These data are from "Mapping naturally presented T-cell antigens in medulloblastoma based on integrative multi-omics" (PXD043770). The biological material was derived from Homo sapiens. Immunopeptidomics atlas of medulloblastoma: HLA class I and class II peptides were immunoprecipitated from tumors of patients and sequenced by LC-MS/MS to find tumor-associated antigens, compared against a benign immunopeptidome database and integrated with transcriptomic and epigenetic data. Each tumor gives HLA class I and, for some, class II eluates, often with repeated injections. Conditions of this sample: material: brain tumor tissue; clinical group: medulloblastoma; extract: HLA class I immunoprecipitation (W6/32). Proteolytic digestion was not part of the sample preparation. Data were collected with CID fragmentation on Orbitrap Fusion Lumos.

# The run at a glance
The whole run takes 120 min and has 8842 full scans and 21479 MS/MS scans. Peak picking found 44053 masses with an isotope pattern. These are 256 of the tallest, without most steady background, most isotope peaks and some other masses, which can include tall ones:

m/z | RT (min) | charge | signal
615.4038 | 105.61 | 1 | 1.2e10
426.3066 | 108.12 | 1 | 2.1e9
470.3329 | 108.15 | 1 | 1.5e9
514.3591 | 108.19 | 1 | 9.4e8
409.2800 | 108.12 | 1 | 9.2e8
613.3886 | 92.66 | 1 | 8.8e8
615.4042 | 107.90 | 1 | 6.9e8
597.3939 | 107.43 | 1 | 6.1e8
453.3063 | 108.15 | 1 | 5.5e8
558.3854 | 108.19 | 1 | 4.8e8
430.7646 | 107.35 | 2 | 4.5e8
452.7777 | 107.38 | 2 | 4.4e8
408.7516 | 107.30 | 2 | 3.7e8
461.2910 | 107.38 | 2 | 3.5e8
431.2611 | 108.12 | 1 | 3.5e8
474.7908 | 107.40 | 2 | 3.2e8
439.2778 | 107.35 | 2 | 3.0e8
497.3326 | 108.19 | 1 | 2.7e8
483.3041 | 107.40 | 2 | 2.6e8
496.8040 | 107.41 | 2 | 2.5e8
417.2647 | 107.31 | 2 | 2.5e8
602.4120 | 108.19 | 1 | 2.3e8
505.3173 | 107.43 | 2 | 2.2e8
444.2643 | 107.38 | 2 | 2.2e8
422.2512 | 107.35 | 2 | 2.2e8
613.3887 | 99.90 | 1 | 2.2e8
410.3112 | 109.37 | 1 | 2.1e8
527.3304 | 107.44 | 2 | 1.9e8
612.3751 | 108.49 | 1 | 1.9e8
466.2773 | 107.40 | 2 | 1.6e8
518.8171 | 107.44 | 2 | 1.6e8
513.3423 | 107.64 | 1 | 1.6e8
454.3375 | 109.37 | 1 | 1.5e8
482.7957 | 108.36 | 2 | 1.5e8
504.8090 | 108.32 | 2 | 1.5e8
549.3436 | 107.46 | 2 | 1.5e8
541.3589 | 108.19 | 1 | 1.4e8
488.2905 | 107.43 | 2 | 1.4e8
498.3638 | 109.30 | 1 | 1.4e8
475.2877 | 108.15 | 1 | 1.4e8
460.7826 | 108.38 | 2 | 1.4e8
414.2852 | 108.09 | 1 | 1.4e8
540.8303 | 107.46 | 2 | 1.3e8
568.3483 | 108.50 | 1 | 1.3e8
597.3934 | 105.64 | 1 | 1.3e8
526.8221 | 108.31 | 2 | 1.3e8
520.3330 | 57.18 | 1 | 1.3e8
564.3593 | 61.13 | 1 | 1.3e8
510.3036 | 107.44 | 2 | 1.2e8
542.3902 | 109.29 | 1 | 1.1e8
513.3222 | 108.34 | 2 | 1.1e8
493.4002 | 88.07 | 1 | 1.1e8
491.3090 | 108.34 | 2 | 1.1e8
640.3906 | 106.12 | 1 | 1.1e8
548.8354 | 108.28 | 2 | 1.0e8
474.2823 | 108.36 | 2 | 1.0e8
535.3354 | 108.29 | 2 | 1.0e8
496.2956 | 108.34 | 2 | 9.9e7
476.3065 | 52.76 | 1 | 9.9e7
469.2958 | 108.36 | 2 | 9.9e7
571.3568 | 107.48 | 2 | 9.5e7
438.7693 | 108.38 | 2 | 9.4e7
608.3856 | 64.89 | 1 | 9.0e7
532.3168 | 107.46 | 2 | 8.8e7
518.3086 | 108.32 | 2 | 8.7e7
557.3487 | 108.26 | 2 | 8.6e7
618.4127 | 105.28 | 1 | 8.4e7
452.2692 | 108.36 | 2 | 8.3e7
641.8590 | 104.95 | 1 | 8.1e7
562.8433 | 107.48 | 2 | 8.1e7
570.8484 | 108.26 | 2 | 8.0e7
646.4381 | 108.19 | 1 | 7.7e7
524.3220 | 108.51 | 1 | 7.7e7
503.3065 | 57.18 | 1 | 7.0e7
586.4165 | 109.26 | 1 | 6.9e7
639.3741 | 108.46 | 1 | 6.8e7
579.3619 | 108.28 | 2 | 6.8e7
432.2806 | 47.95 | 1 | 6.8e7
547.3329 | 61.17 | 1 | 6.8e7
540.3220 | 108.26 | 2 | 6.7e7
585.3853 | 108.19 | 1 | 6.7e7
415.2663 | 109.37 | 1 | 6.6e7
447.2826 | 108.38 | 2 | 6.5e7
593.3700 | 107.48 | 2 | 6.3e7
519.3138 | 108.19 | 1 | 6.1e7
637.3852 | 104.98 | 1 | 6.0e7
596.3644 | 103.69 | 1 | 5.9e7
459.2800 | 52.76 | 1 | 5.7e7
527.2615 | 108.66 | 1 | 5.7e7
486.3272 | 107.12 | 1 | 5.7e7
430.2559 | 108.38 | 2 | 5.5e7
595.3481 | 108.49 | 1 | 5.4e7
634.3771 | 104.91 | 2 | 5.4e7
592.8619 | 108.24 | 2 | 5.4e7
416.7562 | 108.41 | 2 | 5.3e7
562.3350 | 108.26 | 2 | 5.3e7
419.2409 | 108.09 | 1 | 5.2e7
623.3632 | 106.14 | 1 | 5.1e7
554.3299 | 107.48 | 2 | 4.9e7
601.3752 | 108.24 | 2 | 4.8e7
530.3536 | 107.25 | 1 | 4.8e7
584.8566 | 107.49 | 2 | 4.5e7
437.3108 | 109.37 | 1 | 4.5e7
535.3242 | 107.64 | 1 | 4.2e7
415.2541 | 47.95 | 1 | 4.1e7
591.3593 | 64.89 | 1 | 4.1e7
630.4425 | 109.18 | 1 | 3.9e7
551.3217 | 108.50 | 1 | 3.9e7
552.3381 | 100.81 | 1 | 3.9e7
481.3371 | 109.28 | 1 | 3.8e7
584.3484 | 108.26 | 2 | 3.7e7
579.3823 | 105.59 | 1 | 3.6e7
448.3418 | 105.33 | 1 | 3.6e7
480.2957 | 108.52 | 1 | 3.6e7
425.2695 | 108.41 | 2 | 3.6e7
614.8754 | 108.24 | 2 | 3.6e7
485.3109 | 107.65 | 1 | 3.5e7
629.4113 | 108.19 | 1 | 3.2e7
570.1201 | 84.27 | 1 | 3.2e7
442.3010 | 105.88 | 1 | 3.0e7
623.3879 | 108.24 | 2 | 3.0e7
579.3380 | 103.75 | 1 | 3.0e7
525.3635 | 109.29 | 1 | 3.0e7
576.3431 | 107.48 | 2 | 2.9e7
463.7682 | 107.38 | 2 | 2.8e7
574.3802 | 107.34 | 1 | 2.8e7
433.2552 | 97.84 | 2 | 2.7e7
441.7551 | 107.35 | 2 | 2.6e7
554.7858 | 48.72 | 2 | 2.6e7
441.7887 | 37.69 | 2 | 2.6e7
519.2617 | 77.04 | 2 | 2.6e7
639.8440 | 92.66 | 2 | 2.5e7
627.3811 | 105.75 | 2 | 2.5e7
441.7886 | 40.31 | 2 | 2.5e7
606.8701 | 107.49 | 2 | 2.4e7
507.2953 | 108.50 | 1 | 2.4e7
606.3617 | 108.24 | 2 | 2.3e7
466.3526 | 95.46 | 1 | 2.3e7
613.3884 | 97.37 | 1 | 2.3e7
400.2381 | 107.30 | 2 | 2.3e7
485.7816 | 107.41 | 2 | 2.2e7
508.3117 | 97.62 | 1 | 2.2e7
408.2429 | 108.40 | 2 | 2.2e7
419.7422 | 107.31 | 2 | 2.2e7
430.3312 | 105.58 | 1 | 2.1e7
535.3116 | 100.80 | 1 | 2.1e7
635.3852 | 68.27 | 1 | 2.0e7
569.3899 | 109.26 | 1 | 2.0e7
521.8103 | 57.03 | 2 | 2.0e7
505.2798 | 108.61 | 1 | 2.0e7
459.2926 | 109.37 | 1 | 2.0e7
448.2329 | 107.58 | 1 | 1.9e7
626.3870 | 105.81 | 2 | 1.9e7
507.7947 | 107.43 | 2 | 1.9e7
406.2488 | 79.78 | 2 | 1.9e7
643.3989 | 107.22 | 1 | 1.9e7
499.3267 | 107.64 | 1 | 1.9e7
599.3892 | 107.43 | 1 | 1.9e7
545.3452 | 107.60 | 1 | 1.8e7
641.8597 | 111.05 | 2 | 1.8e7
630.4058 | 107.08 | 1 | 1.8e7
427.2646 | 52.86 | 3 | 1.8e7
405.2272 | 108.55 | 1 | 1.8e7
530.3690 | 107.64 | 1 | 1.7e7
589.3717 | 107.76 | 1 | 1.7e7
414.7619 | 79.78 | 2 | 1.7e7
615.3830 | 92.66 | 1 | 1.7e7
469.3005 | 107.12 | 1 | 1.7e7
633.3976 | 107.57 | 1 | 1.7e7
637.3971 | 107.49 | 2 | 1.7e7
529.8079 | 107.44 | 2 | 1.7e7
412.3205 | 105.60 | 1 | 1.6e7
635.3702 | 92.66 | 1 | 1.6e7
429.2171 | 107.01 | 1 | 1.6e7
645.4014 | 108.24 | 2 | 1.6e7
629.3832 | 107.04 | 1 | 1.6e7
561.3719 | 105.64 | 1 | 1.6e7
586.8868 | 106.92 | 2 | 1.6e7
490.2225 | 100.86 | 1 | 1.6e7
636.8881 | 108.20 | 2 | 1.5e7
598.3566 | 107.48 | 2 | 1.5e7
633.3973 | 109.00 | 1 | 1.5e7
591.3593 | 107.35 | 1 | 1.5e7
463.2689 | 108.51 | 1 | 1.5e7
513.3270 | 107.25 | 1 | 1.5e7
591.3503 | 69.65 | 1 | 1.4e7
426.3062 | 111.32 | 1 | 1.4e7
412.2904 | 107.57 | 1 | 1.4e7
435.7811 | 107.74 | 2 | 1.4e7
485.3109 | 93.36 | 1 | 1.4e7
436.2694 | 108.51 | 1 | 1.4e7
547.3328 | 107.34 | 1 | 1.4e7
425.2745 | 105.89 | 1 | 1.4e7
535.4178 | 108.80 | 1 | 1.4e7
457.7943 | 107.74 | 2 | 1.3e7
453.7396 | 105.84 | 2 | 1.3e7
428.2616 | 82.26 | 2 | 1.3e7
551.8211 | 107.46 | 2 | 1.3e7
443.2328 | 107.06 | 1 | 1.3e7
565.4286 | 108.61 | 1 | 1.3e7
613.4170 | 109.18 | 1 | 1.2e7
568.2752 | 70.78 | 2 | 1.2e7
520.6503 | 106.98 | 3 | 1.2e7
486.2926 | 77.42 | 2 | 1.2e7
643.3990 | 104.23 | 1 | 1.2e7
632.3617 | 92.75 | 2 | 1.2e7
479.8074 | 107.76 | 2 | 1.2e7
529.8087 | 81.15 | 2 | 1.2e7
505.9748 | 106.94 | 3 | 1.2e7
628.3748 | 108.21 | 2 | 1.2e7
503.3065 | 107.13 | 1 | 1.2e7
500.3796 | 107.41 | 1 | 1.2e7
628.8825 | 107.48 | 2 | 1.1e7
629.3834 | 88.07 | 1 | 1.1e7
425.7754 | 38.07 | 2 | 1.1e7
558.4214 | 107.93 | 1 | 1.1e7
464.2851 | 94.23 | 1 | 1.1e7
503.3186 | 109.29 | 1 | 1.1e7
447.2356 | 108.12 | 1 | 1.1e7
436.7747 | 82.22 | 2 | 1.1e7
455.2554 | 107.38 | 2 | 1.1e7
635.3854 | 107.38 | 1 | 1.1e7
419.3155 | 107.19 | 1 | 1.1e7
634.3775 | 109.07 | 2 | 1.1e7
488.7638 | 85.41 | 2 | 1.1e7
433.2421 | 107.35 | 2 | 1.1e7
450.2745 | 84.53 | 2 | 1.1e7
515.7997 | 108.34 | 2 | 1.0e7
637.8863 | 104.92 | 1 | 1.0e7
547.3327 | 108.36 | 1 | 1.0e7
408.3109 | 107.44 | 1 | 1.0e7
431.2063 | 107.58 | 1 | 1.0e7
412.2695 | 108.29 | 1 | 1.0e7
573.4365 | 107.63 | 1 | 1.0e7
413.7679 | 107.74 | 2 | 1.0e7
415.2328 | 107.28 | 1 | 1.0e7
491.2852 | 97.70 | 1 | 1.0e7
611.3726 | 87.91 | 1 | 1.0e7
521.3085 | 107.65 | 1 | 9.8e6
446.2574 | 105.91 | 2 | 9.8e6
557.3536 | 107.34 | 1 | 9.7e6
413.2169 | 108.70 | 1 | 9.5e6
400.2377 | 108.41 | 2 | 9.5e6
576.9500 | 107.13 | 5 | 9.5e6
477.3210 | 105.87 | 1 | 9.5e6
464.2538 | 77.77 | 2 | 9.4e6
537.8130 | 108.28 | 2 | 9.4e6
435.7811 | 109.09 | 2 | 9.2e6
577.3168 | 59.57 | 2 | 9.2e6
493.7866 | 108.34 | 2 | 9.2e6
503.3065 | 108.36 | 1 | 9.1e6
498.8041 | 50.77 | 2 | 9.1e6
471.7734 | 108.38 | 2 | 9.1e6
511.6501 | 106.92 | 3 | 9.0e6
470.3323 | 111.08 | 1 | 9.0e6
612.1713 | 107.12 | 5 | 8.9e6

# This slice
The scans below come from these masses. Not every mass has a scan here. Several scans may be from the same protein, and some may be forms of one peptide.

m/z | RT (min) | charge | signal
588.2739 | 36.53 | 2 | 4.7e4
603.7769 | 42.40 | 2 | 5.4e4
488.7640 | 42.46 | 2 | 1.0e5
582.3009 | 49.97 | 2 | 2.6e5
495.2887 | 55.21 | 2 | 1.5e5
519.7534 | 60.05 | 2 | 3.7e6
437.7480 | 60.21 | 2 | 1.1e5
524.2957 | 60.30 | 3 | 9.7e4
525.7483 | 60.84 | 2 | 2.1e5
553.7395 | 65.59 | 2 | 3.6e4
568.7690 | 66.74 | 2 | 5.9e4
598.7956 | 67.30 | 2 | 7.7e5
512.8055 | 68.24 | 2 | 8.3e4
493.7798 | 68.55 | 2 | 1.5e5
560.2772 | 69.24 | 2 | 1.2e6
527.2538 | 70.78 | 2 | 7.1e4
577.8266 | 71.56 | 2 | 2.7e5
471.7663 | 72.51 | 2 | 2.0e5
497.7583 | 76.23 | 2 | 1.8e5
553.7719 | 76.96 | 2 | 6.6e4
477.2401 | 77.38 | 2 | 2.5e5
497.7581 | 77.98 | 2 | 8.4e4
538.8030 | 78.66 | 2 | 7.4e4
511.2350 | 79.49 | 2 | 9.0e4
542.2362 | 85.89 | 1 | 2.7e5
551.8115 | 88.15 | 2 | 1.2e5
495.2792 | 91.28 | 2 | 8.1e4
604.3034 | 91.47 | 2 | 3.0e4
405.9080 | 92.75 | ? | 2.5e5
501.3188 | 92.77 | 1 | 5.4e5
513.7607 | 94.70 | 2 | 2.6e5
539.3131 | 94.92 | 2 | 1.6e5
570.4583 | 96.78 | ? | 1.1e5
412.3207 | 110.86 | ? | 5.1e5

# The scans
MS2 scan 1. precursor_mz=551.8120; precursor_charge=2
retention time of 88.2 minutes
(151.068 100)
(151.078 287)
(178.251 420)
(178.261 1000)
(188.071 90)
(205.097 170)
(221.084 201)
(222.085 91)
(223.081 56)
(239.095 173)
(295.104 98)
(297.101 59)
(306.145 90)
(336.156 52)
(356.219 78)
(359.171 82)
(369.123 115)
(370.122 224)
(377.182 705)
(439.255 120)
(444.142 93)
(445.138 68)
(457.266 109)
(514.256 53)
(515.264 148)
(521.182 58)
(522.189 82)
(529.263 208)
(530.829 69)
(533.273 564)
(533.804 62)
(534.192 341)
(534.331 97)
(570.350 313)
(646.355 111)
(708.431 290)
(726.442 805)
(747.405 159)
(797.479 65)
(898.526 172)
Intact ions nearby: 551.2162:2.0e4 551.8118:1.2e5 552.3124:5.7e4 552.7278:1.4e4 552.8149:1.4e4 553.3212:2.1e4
First choice: ELITIGVATW
How sure: 99%
Protein: Transient receptor potential cation channel subfamily M member 2 (TRPM2, O94759)
Fragment assignments:
  205.097 y1
  306.145 y2
  377.182 y3
  533.273 y5
  646.355 y6
  747.405 y7
  356.219 b3
  457.266 b4
  570.350 b5
  726.442 b7
  797.479 b8
  898.526 b9
  359.171 y3-H2O
  515.264 y5-H2O
  439.255 b4-H2O
  708.431 b7-H2O

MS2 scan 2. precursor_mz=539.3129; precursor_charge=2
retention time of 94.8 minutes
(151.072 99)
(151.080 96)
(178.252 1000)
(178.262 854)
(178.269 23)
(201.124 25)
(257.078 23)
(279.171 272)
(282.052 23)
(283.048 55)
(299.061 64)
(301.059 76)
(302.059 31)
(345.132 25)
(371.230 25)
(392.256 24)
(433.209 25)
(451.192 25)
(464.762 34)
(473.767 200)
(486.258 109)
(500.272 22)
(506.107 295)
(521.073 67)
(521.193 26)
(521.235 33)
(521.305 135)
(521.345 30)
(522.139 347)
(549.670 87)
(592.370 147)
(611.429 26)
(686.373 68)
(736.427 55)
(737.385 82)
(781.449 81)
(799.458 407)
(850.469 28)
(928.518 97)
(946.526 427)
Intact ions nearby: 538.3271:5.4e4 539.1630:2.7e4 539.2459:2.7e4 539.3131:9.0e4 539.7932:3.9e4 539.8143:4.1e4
First choice: EVIGSSLLFI
How sure: 98%
Protein: Inositol-trisphosphate 3-kinase B (ITPKB, P27987)
Fragment assignments:
  279.171 y2
  392.256 y3
  592.370 y5
  736.427 y7
  486.258 b5
  686.373 b7
  799.458 b8
  946.526 b9
  781.449 b8-H2O
  928.518 b9-H2O
  201.124 a2

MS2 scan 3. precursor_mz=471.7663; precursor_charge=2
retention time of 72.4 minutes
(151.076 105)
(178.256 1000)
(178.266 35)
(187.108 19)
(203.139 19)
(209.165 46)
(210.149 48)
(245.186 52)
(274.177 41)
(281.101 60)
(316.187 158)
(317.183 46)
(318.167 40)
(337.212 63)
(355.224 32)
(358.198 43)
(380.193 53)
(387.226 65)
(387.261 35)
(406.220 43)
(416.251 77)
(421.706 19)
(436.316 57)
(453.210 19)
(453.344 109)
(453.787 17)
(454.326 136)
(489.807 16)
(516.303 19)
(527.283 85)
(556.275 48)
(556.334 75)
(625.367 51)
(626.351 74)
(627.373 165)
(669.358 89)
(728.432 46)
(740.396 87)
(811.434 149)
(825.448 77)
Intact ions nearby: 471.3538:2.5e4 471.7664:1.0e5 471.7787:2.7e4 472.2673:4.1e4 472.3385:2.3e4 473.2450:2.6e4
First choice: DVIAQVANL
How sure: 85%
Other contenders: anything else [15%]
Protein: Transient receptor potential cation channel subfamily M member 2 (TRPM2, O94759)
Fragment assignments:
  317.183 y3
  416.251 y4
  728.432 y7
  527.283 b5
  626.351 b6
  811.434 b8
  187.108 a2
Another precursor seems to contribute: GLQQELAAL (2+, m/z 471.77): y2 203.139, y3 274.177, y4 387.261, y5 516.303, b5 556.275, b6 669.358, b7 740.396

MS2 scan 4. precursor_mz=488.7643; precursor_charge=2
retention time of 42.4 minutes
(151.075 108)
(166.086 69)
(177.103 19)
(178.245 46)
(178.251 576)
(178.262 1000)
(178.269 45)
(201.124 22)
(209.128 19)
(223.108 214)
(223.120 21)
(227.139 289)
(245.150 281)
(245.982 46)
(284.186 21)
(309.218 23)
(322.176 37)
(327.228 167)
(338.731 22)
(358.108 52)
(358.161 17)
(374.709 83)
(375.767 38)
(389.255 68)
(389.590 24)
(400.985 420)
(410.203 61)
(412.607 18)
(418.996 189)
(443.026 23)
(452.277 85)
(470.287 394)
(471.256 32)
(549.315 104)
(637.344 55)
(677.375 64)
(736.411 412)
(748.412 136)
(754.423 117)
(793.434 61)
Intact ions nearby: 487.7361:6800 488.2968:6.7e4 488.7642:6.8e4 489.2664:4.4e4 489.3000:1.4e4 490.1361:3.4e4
First choice: EVAGARAVGF
How sure: 99%
Protein: Dipeptidase 1 (DPEP1, P16444)
Fragment assignments:
  166.086 y1
  223.108 y2
  322.176 y3
  549.315 y5
  677.375 y7
  748.412 y8
  374.709 y8++
  754.423 b8
  410.203 b5-H2O
  637.344 b7-H2O
  736.411 b8-H2O
  793.434 b9-H2O
  201.124 a2

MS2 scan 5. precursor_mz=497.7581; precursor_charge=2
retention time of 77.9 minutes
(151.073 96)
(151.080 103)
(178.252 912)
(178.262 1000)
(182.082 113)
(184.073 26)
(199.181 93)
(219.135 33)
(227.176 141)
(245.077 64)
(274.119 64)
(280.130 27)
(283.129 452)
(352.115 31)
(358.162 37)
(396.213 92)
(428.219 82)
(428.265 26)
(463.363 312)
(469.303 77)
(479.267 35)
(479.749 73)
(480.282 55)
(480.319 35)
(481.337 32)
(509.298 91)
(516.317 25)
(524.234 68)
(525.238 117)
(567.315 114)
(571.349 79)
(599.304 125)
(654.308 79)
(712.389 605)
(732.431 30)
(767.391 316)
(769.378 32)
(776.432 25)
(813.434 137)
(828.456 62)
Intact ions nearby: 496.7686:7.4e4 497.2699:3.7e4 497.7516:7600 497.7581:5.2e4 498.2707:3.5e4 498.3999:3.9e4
First choice: DELQLLTY
How sure: 75%
Other contenders: DELQILTY [25%]
I/L variants: identical fragment masses.
Protein: Protein argonaute-3 (AGO3, Q9H9G7) (or a close relative)
Fragment assignments, taking the likeliest candidate:
  182.082 y1
  283.129 y2
  396.213 y3
  509.298 y4
  245.077 b2
  358.162 b3
  599.304 b5
  712.389 b6
  813.434 b7
  732.431 y6-H2O

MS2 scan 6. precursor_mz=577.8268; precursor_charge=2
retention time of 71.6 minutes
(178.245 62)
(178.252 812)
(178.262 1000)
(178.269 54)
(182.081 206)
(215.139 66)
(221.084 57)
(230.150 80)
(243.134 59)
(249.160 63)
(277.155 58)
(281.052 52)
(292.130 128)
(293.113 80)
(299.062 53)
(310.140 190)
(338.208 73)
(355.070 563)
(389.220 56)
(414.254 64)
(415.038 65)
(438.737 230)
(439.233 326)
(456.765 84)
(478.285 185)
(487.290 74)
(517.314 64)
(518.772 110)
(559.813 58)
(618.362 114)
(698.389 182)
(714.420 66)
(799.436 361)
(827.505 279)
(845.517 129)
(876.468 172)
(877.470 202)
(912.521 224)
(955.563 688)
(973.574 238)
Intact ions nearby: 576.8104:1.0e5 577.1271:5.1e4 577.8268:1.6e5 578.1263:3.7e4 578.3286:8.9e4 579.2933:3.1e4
First choice: ELITKFLQY
How sure: 99%
Protein: Cyclin-dependent kinase 17 (CDK17, Q00537)
Fragment assignments:
  182.081 y1
  310.140 y2
  698.389 y5
  799.436 y6
  912.521 y7
  456.765 y7++
  243.134 b2
  845.517 b7
  973.574 b8
  487.290 b8++
  292.130 y2-H2O
  293.113 y2-NH3
  338.208 b3-H2O
  714.420 b6-H2O
  827.505 b7-H2O
  414.254 b7-H2O++
  955.563 b8-H2O
  478.285 b8-H2O++
  215.139 a2
  230.150 TK internal
  389.220 FLQ internal
  517.314 KFLQ internal

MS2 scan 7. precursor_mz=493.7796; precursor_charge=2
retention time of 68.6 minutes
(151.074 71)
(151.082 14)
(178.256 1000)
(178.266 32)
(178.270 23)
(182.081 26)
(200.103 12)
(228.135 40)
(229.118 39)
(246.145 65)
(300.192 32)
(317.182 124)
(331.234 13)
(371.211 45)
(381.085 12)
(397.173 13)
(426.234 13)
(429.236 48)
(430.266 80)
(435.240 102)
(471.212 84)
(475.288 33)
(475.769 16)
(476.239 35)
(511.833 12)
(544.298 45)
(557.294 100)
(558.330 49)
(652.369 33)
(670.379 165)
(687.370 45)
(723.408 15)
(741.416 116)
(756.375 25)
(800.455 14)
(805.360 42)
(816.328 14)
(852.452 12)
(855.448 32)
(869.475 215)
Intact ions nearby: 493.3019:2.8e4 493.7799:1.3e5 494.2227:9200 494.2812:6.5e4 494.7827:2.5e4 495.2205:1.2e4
First choice: SVIEQLAQV
How sure: 99%
Protein: Acyloxyacyl hydrolase (AOAH, P28039)
Fragment assignments:
  246.145 y2
  317.182 y3
  430.266 y4
  558.330 y5
  687.370 y6
  800.455 y7
  300.192 b3
  429.236 b4
  557.294 b5
  670.379 b6
  741.416 b7
  869.475 b8
  228.135 y2-H2O
  229.118 y2-NH3
  652.369 b6-H2O
  723.408 b7-H2O
  852.452 b8-NH3

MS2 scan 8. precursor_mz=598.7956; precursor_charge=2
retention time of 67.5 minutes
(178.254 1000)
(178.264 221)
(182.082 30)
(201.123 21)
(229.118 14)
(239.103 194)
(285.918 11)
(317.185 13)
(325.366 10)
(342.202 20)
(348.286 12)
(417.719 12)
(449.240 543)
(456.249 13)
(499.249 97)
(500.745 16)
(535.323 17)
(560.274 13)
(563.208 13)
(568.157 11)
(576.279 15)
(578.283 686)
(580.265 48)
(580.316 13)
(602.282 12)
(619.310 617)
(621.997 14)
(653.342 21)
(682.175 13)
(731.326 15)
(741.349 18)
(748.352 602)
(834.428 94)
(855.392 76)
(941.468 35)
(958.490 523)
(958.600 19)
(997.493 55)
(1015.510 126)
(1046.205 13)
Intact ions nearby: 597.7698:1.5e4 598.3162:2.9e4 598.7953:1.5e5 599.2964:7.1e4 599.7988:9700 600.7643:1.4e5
First choice: EVINYEPIGY
How sure: 99%
Protein: Myosin light chain kinase, smooth muscle (MYLK, Q15746)
Fragment assignments:
  182.082 y1
  239.103 y2
  449.240 y4
  578.283 y5
  741.349 y6
  855.392 y7
  229.118 b2
  342.202 b3
  456.249 b4
  619.310 b5
  748.352 b6
  958.490 b8
  1015.510 b9
  560.274 y5-H2O
  602.282 b5-NH3
  731.326 b6-NH3
  941.468 b8-NH3
  997.493 b9-H2O
  201.123 a2

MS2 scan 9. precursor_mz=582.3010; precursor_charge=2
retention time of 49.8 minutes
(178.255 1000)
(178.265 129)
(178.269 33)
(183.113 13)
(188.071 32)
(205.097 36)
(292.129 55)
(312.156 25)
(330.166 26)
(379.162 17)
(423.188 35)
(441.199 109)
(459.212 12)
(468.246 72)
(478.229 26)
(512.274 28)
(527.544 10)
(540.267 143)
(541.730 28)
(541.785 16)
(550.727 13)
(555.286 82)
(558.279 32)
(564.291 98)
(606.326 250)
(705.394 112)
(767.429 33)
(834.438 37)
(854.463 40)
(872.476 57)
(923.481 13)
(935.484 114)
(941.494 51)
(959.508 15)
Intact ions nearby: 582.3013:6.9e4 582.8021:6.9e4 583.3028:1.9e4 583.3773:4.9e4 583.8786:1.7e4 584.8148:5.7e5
First choice: EVTEVKVSSW
How sure: 99%
Protein: Ornithine decarboxylase antizyme 2 (OAZ2, O95190)
Fragment assignments:
  205.097 y1
  292.129 y2
  379.162 y3
  478.229 y4
  606.326 y5
  705.394 y6
  834.438 y7
  935.484 y8
  468.246 y8++
  330.166 b3
  459.212 b4
  558.279 b5
  872.476 b8
  959.508 b9
  312.156 b3-H2O
  441.199 b4-H2O
  540.267 b5-H2O
  767.429 b7-H2O
  854.463 b8-H2O
  941.494 b9-H2O

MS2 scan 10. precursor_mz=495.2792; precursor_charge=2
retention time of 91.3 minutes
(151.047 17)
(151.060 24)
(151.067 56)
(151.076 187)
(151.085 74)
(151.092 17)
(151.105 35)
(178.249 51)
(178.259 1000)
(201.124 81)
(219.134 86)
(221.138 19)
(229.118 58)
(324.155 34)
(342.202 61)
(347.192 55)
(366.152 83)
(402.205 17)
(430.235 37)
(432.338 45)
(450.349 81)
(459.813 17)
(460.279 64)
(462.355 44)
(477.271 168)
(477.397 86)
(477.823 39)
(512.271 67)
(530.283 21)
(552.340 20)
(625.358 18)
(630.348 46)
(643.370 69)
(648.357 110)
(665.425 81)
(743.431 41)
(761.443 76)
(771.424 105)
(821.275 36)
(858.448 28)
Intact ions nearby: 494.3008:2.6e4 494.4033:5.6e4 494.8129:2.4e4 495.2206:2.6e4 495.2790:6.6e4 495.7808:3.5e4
First choice: DIISTLQSL
How sure: 99%
Protein: Histone acetyltransferase KAT8 (KAT8, Q9H7Z6)
Fragment assignments:
  219.134 y2
  347.192 y3
  460.279 y4
  648.357 y6
  761.443 y7
  229.118 b2
  342.202 b3
  530.283 b5
  643.370 b6
  771.424 b7
  858.448 b8
  630.348 y6-H2O
  743.431 y7-H2O
  512.271 b5-H2O
  625.358 b6-H2O
  201.124 a2

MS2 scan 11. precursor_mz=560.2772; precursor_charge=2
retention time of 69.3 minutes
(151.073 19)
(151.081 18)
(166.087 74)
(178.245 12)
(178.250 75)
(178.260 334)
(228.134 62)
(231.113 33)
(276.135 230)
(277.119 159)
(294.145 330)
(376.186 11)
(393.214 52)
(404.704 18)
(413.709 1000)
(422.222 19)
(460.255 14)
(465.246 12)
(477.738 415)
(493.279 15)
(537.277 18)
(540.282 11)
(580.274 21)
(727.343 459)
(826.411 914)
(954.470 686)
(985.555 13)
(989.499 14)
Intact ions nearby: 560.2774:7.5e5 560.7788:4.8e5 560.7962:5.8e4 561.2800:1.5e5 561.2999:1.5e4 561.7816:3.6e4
First choice: HVIDDFVQF
How sure: 99%
Protein: Endoribonuclease Dicer (DICER1, Q9UPY3)
Fragment assignments:
  166.087 y1
  294.145 y2
  393.214 y3
  540.282 y4
  465.246 b4
  580.274 b5
  727.343 b6
  826.411 b7
  413.709 b7++
  954.470 b8
  477.738 b8++
  276.135 y2-H2O
  277.119 y2-NH3
  376.186 y3-NH3
  404.704 b7-H2O++
  228.134 VQ internal

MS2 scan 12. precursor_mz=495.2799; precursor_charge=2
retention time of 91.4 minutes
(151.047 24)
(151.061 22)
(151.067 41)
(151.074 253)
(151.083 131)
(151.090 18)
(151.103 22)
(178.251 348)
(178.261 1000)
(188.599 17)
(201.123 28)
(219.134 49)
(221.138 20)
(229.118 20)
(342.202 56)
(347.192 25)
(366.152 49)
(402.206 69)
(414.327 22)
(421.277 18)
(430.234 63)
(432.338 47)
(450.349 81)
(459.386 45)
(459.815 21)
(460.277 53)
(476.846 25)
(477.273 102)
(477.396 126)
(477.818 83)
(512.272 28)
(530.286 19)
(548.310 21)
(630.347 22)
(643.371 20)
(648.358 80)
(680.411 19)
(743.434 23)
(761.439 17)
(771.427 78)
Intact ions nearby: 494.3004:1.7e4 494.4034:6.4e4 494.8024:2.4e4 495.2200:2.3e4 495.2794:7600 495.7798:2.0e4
Same precursor as scan 10 and at about the same time. The peaks in common include scan 10's b5, b6, b7, y2, y3, y4, y6 and y7.
First choice: DIISTLQSL
How sure: 99%
Protein: Histone acetyltransferase KAT8 (KAT8, Q9H7Z6)
Fragment assignments:
  219.134 y2
  347.192 y3
  460.277 y4
  648.358 y6
  761.439 y7
  229.118 b2
  342.202 b3
  530.286 b5
  643.371 b6
  771.427 b7
  630.347 y6-H2O
  743.434 y7-H2O
  512.272 b5-H2O
  201.123 a2

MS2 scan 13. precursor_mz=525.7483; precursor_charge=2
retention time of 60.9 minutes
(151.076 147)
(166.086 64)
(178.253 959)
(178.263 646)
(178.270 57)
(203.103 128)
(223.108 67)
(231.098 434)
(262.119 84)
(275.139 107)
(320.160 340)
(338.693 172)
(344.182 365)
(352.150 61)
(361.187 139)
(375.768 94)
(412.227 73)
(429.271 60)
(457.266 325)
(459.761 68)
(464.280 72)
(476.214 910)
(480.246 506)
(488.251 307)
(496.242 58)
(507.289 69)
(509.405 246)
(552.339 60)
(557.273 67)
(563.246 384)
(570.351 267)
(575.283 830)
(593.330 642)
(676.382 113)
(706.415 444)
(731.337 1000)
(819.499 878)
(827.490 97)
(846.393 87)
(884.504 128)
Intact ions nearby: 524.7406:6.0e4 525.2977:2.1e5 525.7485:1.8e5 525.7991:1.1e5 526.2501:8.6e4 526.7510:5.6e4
First choice: GVYPASPSSW
How sure: 90%
Protein: Carnitine O-palmitoyltransferase 1, liver isoform (CPT1A, P50416)
Fragment assignments:
  476.214 y4
  563.246 y5
  731.337 y7
  320.160 b3
  488.251 b5
  575.283 b6
  846.393 b9
  557.273 b6-H2O
Another precursor seems to contribute: TELLLKEGF (2+, m/z 525.30): y1 166.086, y2 223.108, b2 231.098, b3 344.182, y3 352.150, b4 457.266, y4 480.246, b5 570.351, y5 593.330, y6 706.415, y7 819.499, b7 827.490, b8 884.504

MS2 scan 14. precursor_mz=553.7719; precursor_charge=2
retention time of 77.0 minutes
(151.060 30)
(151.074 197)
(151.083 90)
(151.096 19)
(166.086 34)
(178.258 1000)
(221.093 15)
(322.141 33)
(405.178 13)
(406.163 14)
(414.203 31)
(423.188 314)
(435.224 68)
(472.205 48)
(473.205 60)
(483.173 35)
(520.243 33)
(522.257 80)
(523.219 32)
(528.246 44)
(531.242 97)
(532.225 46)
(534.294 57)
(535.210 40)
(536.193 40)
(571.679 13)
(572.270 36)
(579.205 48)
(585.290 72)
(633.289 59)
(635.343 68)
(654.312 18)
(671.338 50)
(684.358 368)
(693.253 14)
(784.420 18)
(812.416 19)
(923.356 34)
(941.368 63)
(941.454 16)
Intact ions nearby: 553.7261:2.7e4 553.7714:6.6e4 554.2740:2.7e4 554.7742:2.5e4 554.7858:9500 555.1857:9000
First choice: DENILVQEF
How sure: 99%
Protein: Tyrosine-protein kinase JAK2 (JAK2, O60674)
Fragment assignments:
  166.086 y1
  423.188 y3
  522.257 y4
  635.343 y5
  472.205 b4
  585.290 b5
  684.358 b6
  812.416 b7
  941.454 b8
  405.178 y3-H2O
  406.163 y3-NH3
  784.420 a7

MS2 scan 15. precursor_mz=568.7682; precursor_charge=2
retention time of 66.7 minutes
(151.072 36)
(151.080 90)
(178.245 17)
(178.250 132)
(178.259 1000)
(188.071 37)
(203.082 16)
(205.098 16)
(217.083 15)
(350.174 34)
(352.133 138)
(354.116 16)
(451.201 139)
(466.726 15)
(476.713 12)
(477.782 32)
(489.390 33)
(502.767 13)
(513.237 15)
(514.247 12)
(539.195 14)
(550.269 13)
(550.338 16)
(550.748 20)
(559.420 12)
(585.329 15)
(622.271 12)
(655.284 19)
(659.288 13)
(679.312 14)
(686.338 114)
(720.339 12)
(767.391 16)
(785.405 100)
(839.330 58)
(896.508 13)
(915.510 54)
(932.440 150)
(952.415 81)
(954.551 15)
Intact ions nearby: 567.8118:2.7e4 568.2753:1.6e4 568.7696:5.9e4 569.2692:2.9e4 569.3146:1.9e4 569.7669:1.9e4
First choice: QTVEEVVM(ox)W
How sure: 99%
Protein: E3 ubiquitin-protein ligase AMFR (AMFR, Q9UKV5)
Fragment assignments:
  205.098 y1
  352.133 y2
  451.201 y3
  550.269 y4
  679.312 y5
  686.338 b6
  785.405 b7
  932.440 b8
  767.391 b7-H2O

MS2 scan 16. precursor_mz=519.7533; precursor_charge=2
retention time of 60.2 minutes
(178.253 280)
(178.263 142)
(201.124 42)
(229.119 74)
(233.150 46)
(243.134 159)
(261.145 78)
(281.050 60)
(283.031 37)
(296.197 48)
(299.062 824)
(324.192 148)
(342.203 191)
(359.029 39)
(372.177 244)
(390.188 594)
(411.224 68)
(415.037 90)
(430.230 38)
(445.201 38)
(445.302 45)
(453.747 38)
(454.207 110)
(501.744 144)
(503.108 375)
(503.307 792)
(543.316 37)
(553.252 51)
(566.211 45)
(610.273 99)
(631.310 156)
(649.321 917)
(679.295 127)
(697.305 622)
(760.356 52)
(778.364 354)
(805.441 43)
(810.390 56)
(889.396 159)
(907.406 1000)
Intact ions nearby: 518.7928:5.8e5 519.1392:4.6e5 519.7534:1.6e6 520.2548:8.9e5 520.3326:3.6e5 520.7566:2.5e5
First choice: EVISGYEEL
How sure: 99%
Protein: Cytoplasmic FMR1-interacting protein 1 (CYFIP1, Q7L576)
Fragment assignments:
  261.145 y2
  390.188 y3
  553.252 y4
  610.273 y5
  697.305 y6
  810.390 y7
  229.119 b2
  342.203 b3
  649.321 b6
  778.364 b7
  907.406 b8
  243.134 y2-H2O
  372.177 y3-H2O
  679.295 y6-H2O
  324.192 b3-H2O
  411.224 b4-H2O
  631.310 b6-H2O
  760.356 b7-H2O
  889.396 b8-H2O
  201.124 a2

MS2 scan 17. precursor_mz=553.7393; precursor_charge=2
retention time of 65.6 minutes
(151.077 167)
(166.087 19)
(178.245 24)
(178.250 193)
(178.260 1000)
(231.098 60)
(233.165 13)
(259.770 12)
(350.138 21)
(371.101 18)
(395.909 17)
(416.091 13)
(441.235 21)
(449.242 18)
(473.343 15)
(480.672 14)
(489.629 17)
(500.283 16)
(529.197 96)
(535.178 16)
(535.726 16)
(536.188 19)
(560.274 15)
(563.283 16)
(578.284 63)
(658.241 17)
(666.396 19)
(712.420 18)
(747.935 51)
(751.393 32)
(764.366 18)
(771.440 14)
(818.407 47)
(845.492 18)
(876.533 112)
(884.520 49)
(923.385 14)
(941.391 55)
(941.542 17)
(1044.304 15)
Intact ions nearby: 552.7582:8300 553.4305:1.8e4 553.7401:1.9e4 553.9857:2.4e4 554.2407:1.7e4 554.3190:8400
First choice: FSITEM(ox)ESF
How sure: 90%
Protein: Ras-related protein Ral-A (RALA, P11233)
Fragment assignments:
  166.087 y1
  529.197 y4
  658.241 y5
  449.242 b4
  578.284 b5
  941.391 b8
  560.274 b5-H2O
  923.385 b8-H2O

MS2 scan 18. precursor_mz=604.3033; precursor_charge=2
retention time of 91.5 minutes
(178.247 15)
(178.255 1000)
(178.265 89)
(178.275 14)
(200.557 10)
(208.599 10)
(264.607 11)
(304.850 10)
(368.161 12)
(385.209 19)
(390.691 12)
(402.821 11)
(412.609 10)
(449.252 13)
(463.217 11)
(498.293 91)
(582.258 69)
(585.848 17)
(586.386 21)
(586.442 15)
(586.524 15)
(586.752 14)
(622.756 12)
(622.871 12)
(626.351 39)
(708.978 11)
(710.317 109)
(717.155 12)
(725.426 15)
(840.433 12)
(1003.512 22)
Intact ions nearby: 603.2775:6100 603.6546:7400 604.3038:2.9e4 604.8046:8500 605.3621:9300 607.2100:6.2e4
First choice: DVIGLQVDYW
How sure: 99%
Protein: Phosphofurin acidic cluster sorting protein 1 (PACS1, Q6VY07)
Fragment assignments:
  368.161 y2
  582.258 y4
  710.317 y5
  385.209 b4
  498.293 b5
  626.351 b6
  725.426 b7
  1003.512 b9

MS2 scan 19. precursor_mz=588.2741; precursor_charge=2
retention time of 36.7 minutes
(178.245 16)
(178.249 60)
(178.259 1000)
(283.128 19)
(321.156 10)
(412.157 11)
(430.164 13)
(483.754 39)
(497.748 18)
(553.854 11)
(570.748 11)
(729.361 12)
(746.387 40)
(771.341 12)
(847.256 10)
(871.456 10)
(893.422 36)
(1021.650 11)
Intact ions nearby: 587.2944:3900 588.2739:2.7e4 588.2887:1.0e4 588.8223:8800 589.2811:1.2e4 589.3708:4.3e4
First choice: KEFQNVM(ox)TY
How sure: 90%
Protein: Guanine nucleotide exchange factor DBS (MCF2L, O15068)
Fragment assignments:
  283.128 y2
  430.164 y3
  771.341 y6
  746.387 b6
  893.422 b7
  412.157 y3-H2O
  729.361 b6-NH3

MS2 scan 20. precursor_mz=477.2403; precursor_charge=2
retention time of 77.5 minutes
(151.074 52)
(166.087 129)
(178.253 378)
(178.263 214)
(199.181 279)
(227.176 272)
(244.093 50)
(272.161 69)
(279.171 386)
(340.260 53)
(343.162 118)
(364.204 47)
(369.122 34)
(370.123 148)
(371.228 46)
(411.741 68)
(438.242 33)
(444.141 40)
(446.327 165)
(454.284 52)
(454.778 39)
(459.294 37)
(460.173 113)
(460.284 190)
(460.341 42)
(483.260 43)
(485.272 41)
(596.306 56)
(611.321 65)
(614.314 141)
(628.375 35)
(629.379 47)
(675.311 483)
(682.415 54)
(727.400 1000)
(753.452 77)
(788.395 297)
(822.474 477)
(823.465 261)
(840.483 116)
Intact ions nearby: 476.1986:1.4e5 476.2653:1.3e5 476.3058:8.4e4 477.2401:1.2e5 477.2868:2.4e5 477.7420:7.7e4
First choice: NEVQGFLF
How sure: 98%
Protein: UDP-glucose:glycoprotein glucosyltransferase 2 (UGGT2, Q9NYU1)
Fragment assignments:
  166.087 y1
  279.171 y2
  483.260 y4
  611.321 y5
  244.093 b2
  343.162 b3
  675.311 b6
  788.395 b7

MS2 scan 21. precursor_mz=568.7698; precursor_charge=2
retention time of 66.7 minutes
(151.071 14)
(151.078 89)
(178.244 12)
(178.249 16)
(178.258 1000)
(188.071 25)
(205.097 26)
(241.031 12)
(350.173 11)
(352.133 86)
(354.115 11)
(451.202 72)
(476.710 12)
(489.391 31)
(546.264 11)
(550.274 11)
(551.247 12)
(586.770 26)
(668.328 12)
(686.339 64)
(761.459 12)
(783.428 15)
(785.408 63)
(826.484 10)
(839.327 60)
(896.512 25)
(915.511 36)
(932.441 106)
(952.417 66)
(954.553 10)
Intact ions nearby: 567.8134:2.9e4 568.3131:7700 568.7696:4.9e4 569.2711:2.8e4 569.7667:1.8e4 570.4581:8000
The same precursor as scan 15 and at about the same time. Shared peaks include that scan's b6, b7, b8, y1, y2, y3 and y4.
First choice: QTVEEVVM(ox)W
How sure: 99%
Protein: E3 ubiquitin-protein ligase AMFR (AMFR, Q9UKV5)
Fragment assignments:
  205.097 y1
  352.133 y2
  451.202 y3
  550.274 y4
  686.339 b6
  785.408 b7
  932.441 b8
  668.328 b6-H2O

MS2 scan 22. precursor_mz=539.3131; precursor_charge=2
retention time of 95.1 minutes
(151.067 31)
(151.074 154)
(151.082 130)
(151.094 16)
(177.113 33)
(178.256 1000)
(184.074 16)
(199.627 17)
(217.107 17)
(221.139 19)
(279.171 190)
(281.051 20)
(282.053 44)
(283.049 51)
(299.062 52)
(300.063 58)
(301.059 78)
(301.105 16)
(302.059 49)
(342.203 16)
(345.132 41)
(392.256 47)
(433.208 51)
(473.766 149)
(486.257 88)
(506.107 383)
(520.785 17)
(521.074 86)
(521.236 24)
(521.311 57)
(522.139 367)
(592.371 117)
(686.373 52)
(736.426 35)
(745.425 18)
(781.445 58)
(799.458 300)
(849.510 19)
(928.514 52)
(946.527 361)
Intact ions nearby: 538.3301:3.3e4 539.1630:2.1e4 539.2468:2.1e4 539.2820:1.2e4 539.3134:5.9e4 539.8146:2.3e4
The same precursor as scan 2 and at about the same time. Recurring here: scan 2's b5, b7, b8, b9, y2, y3, y5 and y7.
First choice: EVIGSSLLFI
How sure: 99%
Protein: Inositol-trisphosphate 3-kinase B (ITPKB, P27987)
Fragment assignments:
  279.171 y2
  392.256 y3
  592.371 y5
  736.426 y7
  849.510 y8
  342.203 b3
  486.257 b5
  686.373 b7
  799.458 b8
  946.527 b9
  781.445 b8-H2O
  928.514 b9-H2O

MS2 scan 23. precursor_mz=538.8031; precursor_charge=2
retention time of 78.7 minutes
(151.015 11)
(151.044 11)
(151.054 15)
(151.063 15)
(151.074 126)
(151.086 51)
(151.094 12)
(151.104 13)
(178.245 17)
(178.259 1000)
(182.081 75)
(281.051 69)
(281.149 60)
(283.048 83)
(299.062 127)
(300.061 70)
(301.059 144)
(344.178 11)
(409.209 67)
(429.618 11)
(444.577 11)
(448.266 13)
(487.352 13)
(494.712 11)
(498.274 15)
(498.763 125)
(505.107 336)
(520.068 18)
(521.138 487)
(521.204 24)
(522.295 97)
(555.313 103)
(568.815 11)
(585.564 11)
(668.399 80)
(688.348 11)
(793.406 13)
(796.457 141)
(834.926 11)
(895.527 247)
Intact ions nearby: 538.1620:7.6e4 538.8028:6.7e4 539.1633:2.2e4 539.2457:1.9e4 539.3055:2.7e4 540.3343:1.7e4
First choice: AVIGDVLQVY
How sure: 99%
Protein: ATP-dependent RNA helicase DDX50 (DDX50, Q9BQ39)
Fragment assignments:
  182.081 y1
  281.149 y2
  409.209 y3
  522.295 y4
  793.406 y7
  555.313 b6
  668.399 b7
  796.457 b8
  895.527 b9

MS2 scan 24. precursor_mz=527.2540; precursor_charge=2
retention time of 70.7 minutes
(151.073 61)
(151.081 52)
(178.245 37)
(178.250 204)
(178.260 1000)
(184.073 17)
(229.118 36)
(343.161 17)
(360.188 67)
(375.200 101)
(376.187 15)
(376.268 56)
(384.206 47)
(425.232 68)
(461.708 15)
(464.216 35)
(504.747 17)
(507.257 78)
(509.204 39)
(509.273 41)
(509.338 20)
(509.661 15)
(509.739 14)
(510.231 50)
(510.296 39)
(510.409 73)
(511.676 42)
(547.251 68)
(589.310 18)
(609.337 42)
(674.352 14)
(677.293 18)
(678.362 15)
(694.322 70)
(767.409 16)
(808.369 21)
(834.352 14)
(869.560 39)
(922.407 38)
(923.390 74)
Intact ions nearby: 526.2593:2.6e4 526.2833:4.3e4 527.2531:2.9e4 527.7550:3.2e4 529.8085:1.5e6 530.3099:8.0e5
First choice: VEFGNFNNL
How sure: 99%
Protein: Zinc finger protein 770 (ZNF770, Q6IQ21)
Fragment assignments:
  360.188 y3
  507.257 y4
  229.118 b2
  376.187 b3
  547.251 b5
  694.322 b6
  808.369 b7
  922.407 b8
  343.161 y3-NH3
  677.293 b6-NH3

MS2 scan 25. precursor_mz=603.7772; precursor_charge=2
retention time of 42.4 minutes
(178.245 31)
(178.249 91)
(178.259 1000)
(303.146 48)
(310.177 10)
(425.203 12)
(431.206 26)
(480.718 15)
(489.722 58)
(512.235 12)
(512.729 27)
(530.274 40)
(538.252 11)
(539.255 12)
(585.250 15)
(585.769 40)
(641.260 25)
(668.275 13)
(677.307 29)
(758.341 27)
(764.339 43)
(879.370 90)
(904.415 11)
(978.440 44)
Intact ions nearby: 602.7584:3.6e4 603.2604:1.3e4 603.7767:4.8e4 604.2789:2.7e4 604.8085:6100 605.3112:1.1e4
First choice: EVVDSM(ox)VQHF
How sure: 99%
Protein: Protein argonaute-3 (AGO3, Q9H9G7)
Fragment assignments:
  303.146 y2
  431.206 y3
  530.274 y4
  677.307 y5
  764.339 y6
  879.370 y7
  978.440 y8
  489.722 y8++
  539.255 y9++
  904.415 b8
  480.718 y8-H2O++
  310.177 b3-H2O
  425.203 b4-H2O
  512.235 b5-H2O
  758.341 b7-H2O
  512.729 b9-NH3++

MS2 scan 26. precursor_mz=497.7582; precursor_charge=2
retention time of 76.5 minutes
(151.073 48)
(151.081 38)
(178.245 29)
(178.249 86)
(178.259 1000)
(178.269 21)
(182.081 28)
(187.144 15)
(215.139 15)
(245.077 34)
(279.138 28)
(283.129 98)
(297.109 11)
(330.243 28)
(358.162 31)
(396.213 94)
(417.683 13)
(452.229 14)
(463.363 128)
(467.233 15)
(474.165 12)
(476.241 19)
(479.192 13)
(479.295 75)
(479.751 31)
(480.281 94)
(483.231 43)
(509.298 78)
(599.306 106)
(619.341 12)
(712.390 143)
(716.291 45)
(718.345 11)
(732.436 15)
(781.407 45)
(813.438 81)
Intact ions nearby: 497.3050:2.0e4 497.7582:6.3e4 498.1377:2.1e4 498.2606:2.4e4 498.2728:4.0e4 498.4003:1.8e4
First choice: DELQLLTY
How sure: 75%
Other contenders: DELQILTY [25%]
I/L variants: identical fragment masses.
Protein: Protein argonaute-3 (AGO3, Q9H9G7) (or a close relative)
Fragment assignments, taking the likeliest candidate:
  182.081 y1
  283.129 y2
  396.213 y3
  509.298 y4
  245.077 b2
  358.162 b3
  599.306 b5
  712.390 b6
  813.438 b7
  619.341 y5-H2O
  732.436 y6-H2O

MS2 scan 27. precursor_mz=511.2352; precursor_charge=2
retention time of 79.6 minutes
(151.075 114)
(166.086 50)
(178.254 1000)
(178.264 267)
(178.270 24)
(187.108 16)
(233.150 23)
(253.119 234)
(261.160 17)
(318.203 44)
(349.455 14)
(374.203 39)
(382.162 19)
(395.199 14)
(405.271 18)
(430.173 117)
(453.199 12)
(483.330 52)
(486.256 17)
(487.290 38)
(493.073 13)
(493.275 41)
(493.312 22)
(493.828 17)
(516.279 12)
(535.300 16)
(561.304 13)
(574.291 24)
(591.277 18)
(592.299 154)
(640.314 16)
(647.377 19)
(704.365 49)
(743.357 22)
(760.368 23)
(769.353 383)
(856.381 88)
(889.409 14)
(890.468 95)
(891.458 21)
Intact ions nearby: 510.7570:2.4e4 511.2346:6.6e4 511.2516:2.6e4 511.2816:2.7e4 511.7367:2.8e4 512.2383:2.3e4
First choice: NEWPLESF
How sure: 95%
Protein: TATA-binding protein-associated factor 172 (BTAF1, O14981)
Fragment assignments:
  166.086 y1
  253.119 y2
  382.162 y3
  592.299 y5
  430.173 b3
  640.314 b5
  769.353 b6
  856.381 b7
  574.291 y5-H2O
  760.368 y6-H2O
  889.409 y7-H2O

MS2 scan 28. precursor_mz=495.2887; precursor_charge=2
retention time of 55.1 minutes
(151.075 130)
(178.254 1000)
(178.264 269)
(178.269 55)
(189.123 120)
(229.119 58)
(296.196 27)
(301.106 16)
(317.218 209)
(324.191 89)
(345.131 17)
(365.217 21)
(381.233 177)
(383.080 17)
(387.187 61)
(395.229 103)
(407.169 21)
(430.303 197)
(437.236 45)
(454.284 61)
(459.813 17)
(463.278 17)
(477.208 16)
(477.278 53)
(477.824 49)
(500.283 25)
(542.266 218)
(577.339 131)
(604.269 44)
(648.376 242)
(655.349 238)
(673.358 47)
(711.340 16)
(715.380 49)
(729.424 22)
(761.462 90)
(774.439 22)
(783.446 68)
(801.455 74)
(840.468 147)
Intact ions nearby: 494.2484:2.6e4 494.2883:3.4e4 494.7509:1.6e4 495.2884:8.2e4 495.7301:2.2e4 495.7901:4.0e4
First choice: EVIAM(ox)IKGL
How sure: 99%
Protein: Cytoplasmic FMR1-interacting protein 1 (CYFIP1, Q7L576) (or a close relative)
Fragment assignments:
  189.123 y2
  317.218 y3
  430.303 y4
  577.339 y5
  648.376 y6
  761.462 y7
  381.233 y7++
  229.119 b2
  673.358 b6
  801.455 b7
  324.191 b3-H2O
  395.229 b4-H2O
  542.266 b5-H2O
  655.349 b6-H2O
  783.446 b7-H2O
  840.468 b8-H2O

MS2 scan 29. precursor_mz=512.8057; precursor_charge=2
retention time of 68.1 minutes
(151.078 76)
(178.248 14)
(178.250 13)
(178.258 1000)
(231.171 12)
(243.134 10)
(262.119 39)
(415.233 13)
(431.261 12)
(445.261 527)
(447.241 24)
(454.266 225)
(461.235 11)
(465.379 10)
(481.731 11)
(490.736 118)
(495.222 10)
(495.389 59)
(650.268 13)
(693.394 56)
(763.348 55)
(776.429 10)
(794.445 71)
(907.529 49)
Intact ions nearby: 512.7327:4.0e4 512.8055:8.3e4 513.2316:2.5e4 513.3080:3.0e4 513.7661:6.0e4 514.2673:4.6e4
First choice: HLTEVLTLV
How sure: 45%
Other contenders: ELSHLLTLV [30%]; anything else [25%]
More than one sequence is compatible with the scan.
Fragment assignments, taking the likeliest candidate:
  231.171 y2
  693.394 b6
  794.445 b7
  907.529 b8
  454.266 b8++
  776.429 b7-H2O
  445.261 b8-H2O++

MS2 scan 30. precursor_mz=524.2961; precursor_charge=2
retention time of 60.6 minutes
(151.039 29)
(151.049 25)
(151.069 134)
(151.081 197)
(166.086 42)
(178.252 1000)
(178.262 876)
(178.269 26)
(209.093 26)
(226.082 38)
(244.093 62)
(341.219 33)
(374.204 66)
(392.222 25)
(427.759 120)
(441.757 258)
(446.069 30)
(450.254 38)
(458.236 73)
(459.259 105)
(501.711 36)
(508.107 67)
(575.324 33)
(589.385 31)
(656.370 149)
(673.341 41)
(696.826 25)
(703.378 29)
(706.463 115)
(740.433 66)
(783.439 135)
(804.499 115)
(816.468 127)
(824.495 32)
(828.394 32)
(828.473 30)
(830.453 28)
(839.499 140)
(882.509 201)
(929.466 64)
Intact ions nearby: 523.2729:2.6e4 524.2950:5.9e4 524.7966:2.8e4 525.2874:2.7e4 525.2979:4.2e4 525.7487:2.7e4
First choice: NELKINAVF
How sure: 60%
Other contenders: anything else [40%]
Protein: Zinc finger MYM-type protein 1 (ZMYM1, Q5SVZ6), if the peptide is right
Fragment assignments:
  166.086 y1
  804.499 y7
  244.093 b2
  783.439 b7
  392.222 b7++
  882.509 b8
  441.757 b8++
  226.082 b2-H2O

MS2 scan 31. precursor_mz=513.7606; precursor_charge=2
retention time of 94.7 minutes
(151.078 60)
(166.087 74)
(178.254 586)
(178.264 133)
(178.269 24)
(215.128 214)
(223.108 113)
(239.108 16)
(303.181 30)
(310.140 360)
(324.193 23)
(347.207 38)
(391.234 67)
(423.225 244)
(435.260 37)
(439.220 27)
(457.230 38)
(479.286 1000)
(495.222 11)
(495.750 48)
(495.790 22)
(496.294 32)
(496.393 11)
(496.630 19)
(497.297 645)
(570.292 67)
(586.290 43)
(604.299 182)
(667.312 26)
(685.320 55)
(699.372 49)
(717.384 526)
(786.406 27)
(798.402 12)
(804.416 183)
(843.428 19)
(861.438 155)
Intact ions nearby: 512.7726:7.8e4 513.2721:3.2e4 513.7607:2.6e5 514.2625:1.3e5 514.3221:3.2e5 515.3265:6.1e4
First choice: EVIDFLSGF
How sure: 98%
Protein: Granule associated Rac and RHOG effector protein 1 (GARRE1, O15063)
Fragment assignments:
  166.087 y1
  223.108 y2
  310.140 y3
  423.225 y4
  570.292 y5
  685.320 y6
  798.402 y7
  457.230 b4
  604.299 b5
  717.384 b6
  804.416 b7
  861.438 b8
  667.312 y6-H2O
  324.193 b3-H2O
  439.220 b4-H2O
  586.290 b5-H2O
  699.372 b6-H2O
  786.406 b7-H2O
  843.428 b8-H2O

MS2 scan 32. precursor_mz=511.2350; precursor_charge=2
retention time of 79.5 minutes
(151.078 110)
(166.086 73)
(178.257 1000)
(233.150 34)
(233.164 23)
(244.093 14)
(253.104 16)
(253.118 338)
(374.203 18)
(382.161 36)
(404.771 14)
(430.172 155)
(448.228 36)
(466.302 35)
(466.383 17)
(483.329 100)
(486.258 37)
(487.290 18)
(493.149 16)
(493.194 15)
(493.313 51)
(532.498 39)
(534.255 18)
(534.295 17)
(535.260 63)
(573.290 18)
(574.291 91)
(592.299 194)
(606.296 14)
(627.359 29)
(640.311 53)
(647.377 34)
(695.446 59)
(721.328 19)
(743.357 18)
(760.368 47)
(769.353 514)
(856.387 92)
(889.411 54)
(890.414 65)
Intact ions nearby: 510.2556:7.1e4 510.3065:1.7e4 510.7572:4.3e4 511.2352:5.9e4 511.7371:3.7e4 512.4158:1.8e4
The same precursor as scan 27 and at about the same time. The peaks in common include that scan's b3, b5, b6, b7, y1, y2, y3 and y5.
First choice: NEWPLESF
How sure: 99%
Protein: TATA-binding protein-associated factor 172 (BTAF1, O14981)
Fragment assignments:
  166.086 y1
  253.118 y2
  382.161 y3
  592.299 y5
  244.093 b2
  430.172 b3
  640.311 b5
  769.353 b6
  856.387 b7
  574.291 y5-H2O
  760.368 y6-H2O
  889.411 y7-H2O

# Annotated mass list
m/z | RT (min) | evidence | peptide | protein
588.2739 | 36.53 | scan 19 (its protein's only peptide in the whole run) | KEFQNVM(ox)TY | MCF2L (rests on one peptide)
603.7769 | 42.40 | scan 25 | EVVDSM(ox)VQHF | AGO3
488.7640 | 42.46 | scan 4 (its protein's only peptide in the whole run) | EVAGARAVGF | DPEP1 (rests on one peptide)
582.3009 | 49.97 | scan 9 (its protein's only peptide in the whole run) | EVTEVKVSSW | OAZ2 (rests on one peptide)
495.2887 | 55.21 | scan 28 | EVIAM(ox)IKGL | CYFIP1 (or a close relative)
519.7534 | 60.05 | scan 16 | EVISGYEEL | CYFIP1
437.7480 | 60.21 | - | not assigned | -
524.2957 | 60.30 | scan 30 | NELKINAVF (uncertain) | ZMYM1, if the peptide is right
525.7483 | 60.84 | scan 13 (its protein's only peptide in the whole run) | GVYPASPSSW | CPT1A (rests on one peptide)
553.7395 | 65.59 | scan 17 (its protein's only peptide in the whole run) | FSITEM(ox)ESF | RALA (rests on one peptide)
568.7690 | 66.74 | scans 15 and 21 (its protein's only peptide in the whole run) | QTVEEVVM(ox)W | AMFR (rests on one peptide)
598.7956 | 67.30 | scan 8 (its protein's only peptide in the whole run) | EVINYEPIGY | MYLK (rests on one peptide)
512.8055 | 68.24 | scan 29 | HLTEVLTLV (only a guess) | -
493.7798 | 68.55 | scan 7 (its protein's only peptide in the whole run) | SVIEQLAQV | AOAH (rests on one peptide)
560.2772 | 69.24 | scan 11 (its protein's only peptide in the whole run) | HVIDDFVQF | DICER1 (rests on one peptide)
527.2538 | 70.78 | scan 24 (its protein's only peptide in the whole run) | VEFGNFNNL | ZNF770 (rests on one peptide)
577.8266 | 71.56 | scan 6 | ELITKFLQY | CDK17
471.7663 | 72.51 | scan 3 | DVIAQVANL | TRPM2
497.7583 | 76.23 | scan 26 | DELQLLTY (I or L uncertain) | AGO3 (or a close relative)
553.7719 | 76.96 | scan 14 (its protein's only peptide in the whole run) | DENILVQEF | JAK2 (rests on one peptide)
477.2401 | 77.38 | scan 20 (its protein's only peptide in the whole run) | NEVQGFLF | UGGT2 (rests on one peptide)
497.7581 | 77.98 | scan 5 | DELQLLTY (I or L uncertain) | AGO3 (or a close relative)
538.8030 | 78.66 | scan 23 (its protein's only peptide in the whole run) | AVIGDVLQVY | DDX50 (rests on one peptide)
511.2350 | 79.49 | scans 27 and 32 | NEWPLESF | BTAF1
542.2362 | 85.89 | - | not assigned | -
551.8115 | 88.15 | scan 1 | ELITIGVATW | TRPM2
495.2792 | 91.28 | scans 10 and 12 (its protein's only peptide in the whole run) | DIISTLQSL | KAT8 (rests on one peptide)
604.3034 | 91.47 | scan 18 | DVIGLQVDYW | PACS1
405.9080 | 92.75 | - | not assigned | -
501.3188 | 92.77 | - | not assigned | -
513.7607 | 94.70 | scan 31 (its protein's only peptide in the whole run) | EVIDFLSGF | GARRE1 (rests on one peptide)
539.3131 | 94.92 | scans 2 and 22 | EVIGSSLLFI | ITPKB
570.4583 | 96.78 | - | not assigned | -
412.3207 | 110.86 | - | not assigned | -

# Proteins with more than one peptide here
- Scans 1 and 3: 2 peptides of Transient receptor potential cation channel subfamily M member 2 (TRPM2, O94759). These scans cover residues 235-244 and 361-369 of its 1503 residues.
- Scans 5, 25 and 26: 2 peptides of Protein argonaute-3 (AGO3, Q9H9G7). These scans cover residues 65-74 and 778-785 of its 860 residues. 1 of the peptides could also come from a close relative.
- Scans 16 and 28: 2 peptides of Cytoplasmic FMR1-interacting protein 1 (CYFIP1, Q7L576). These scans cover residues 229-237 and 453-461 of its 1253 residues. 1 of the peptides could also come from a close relative.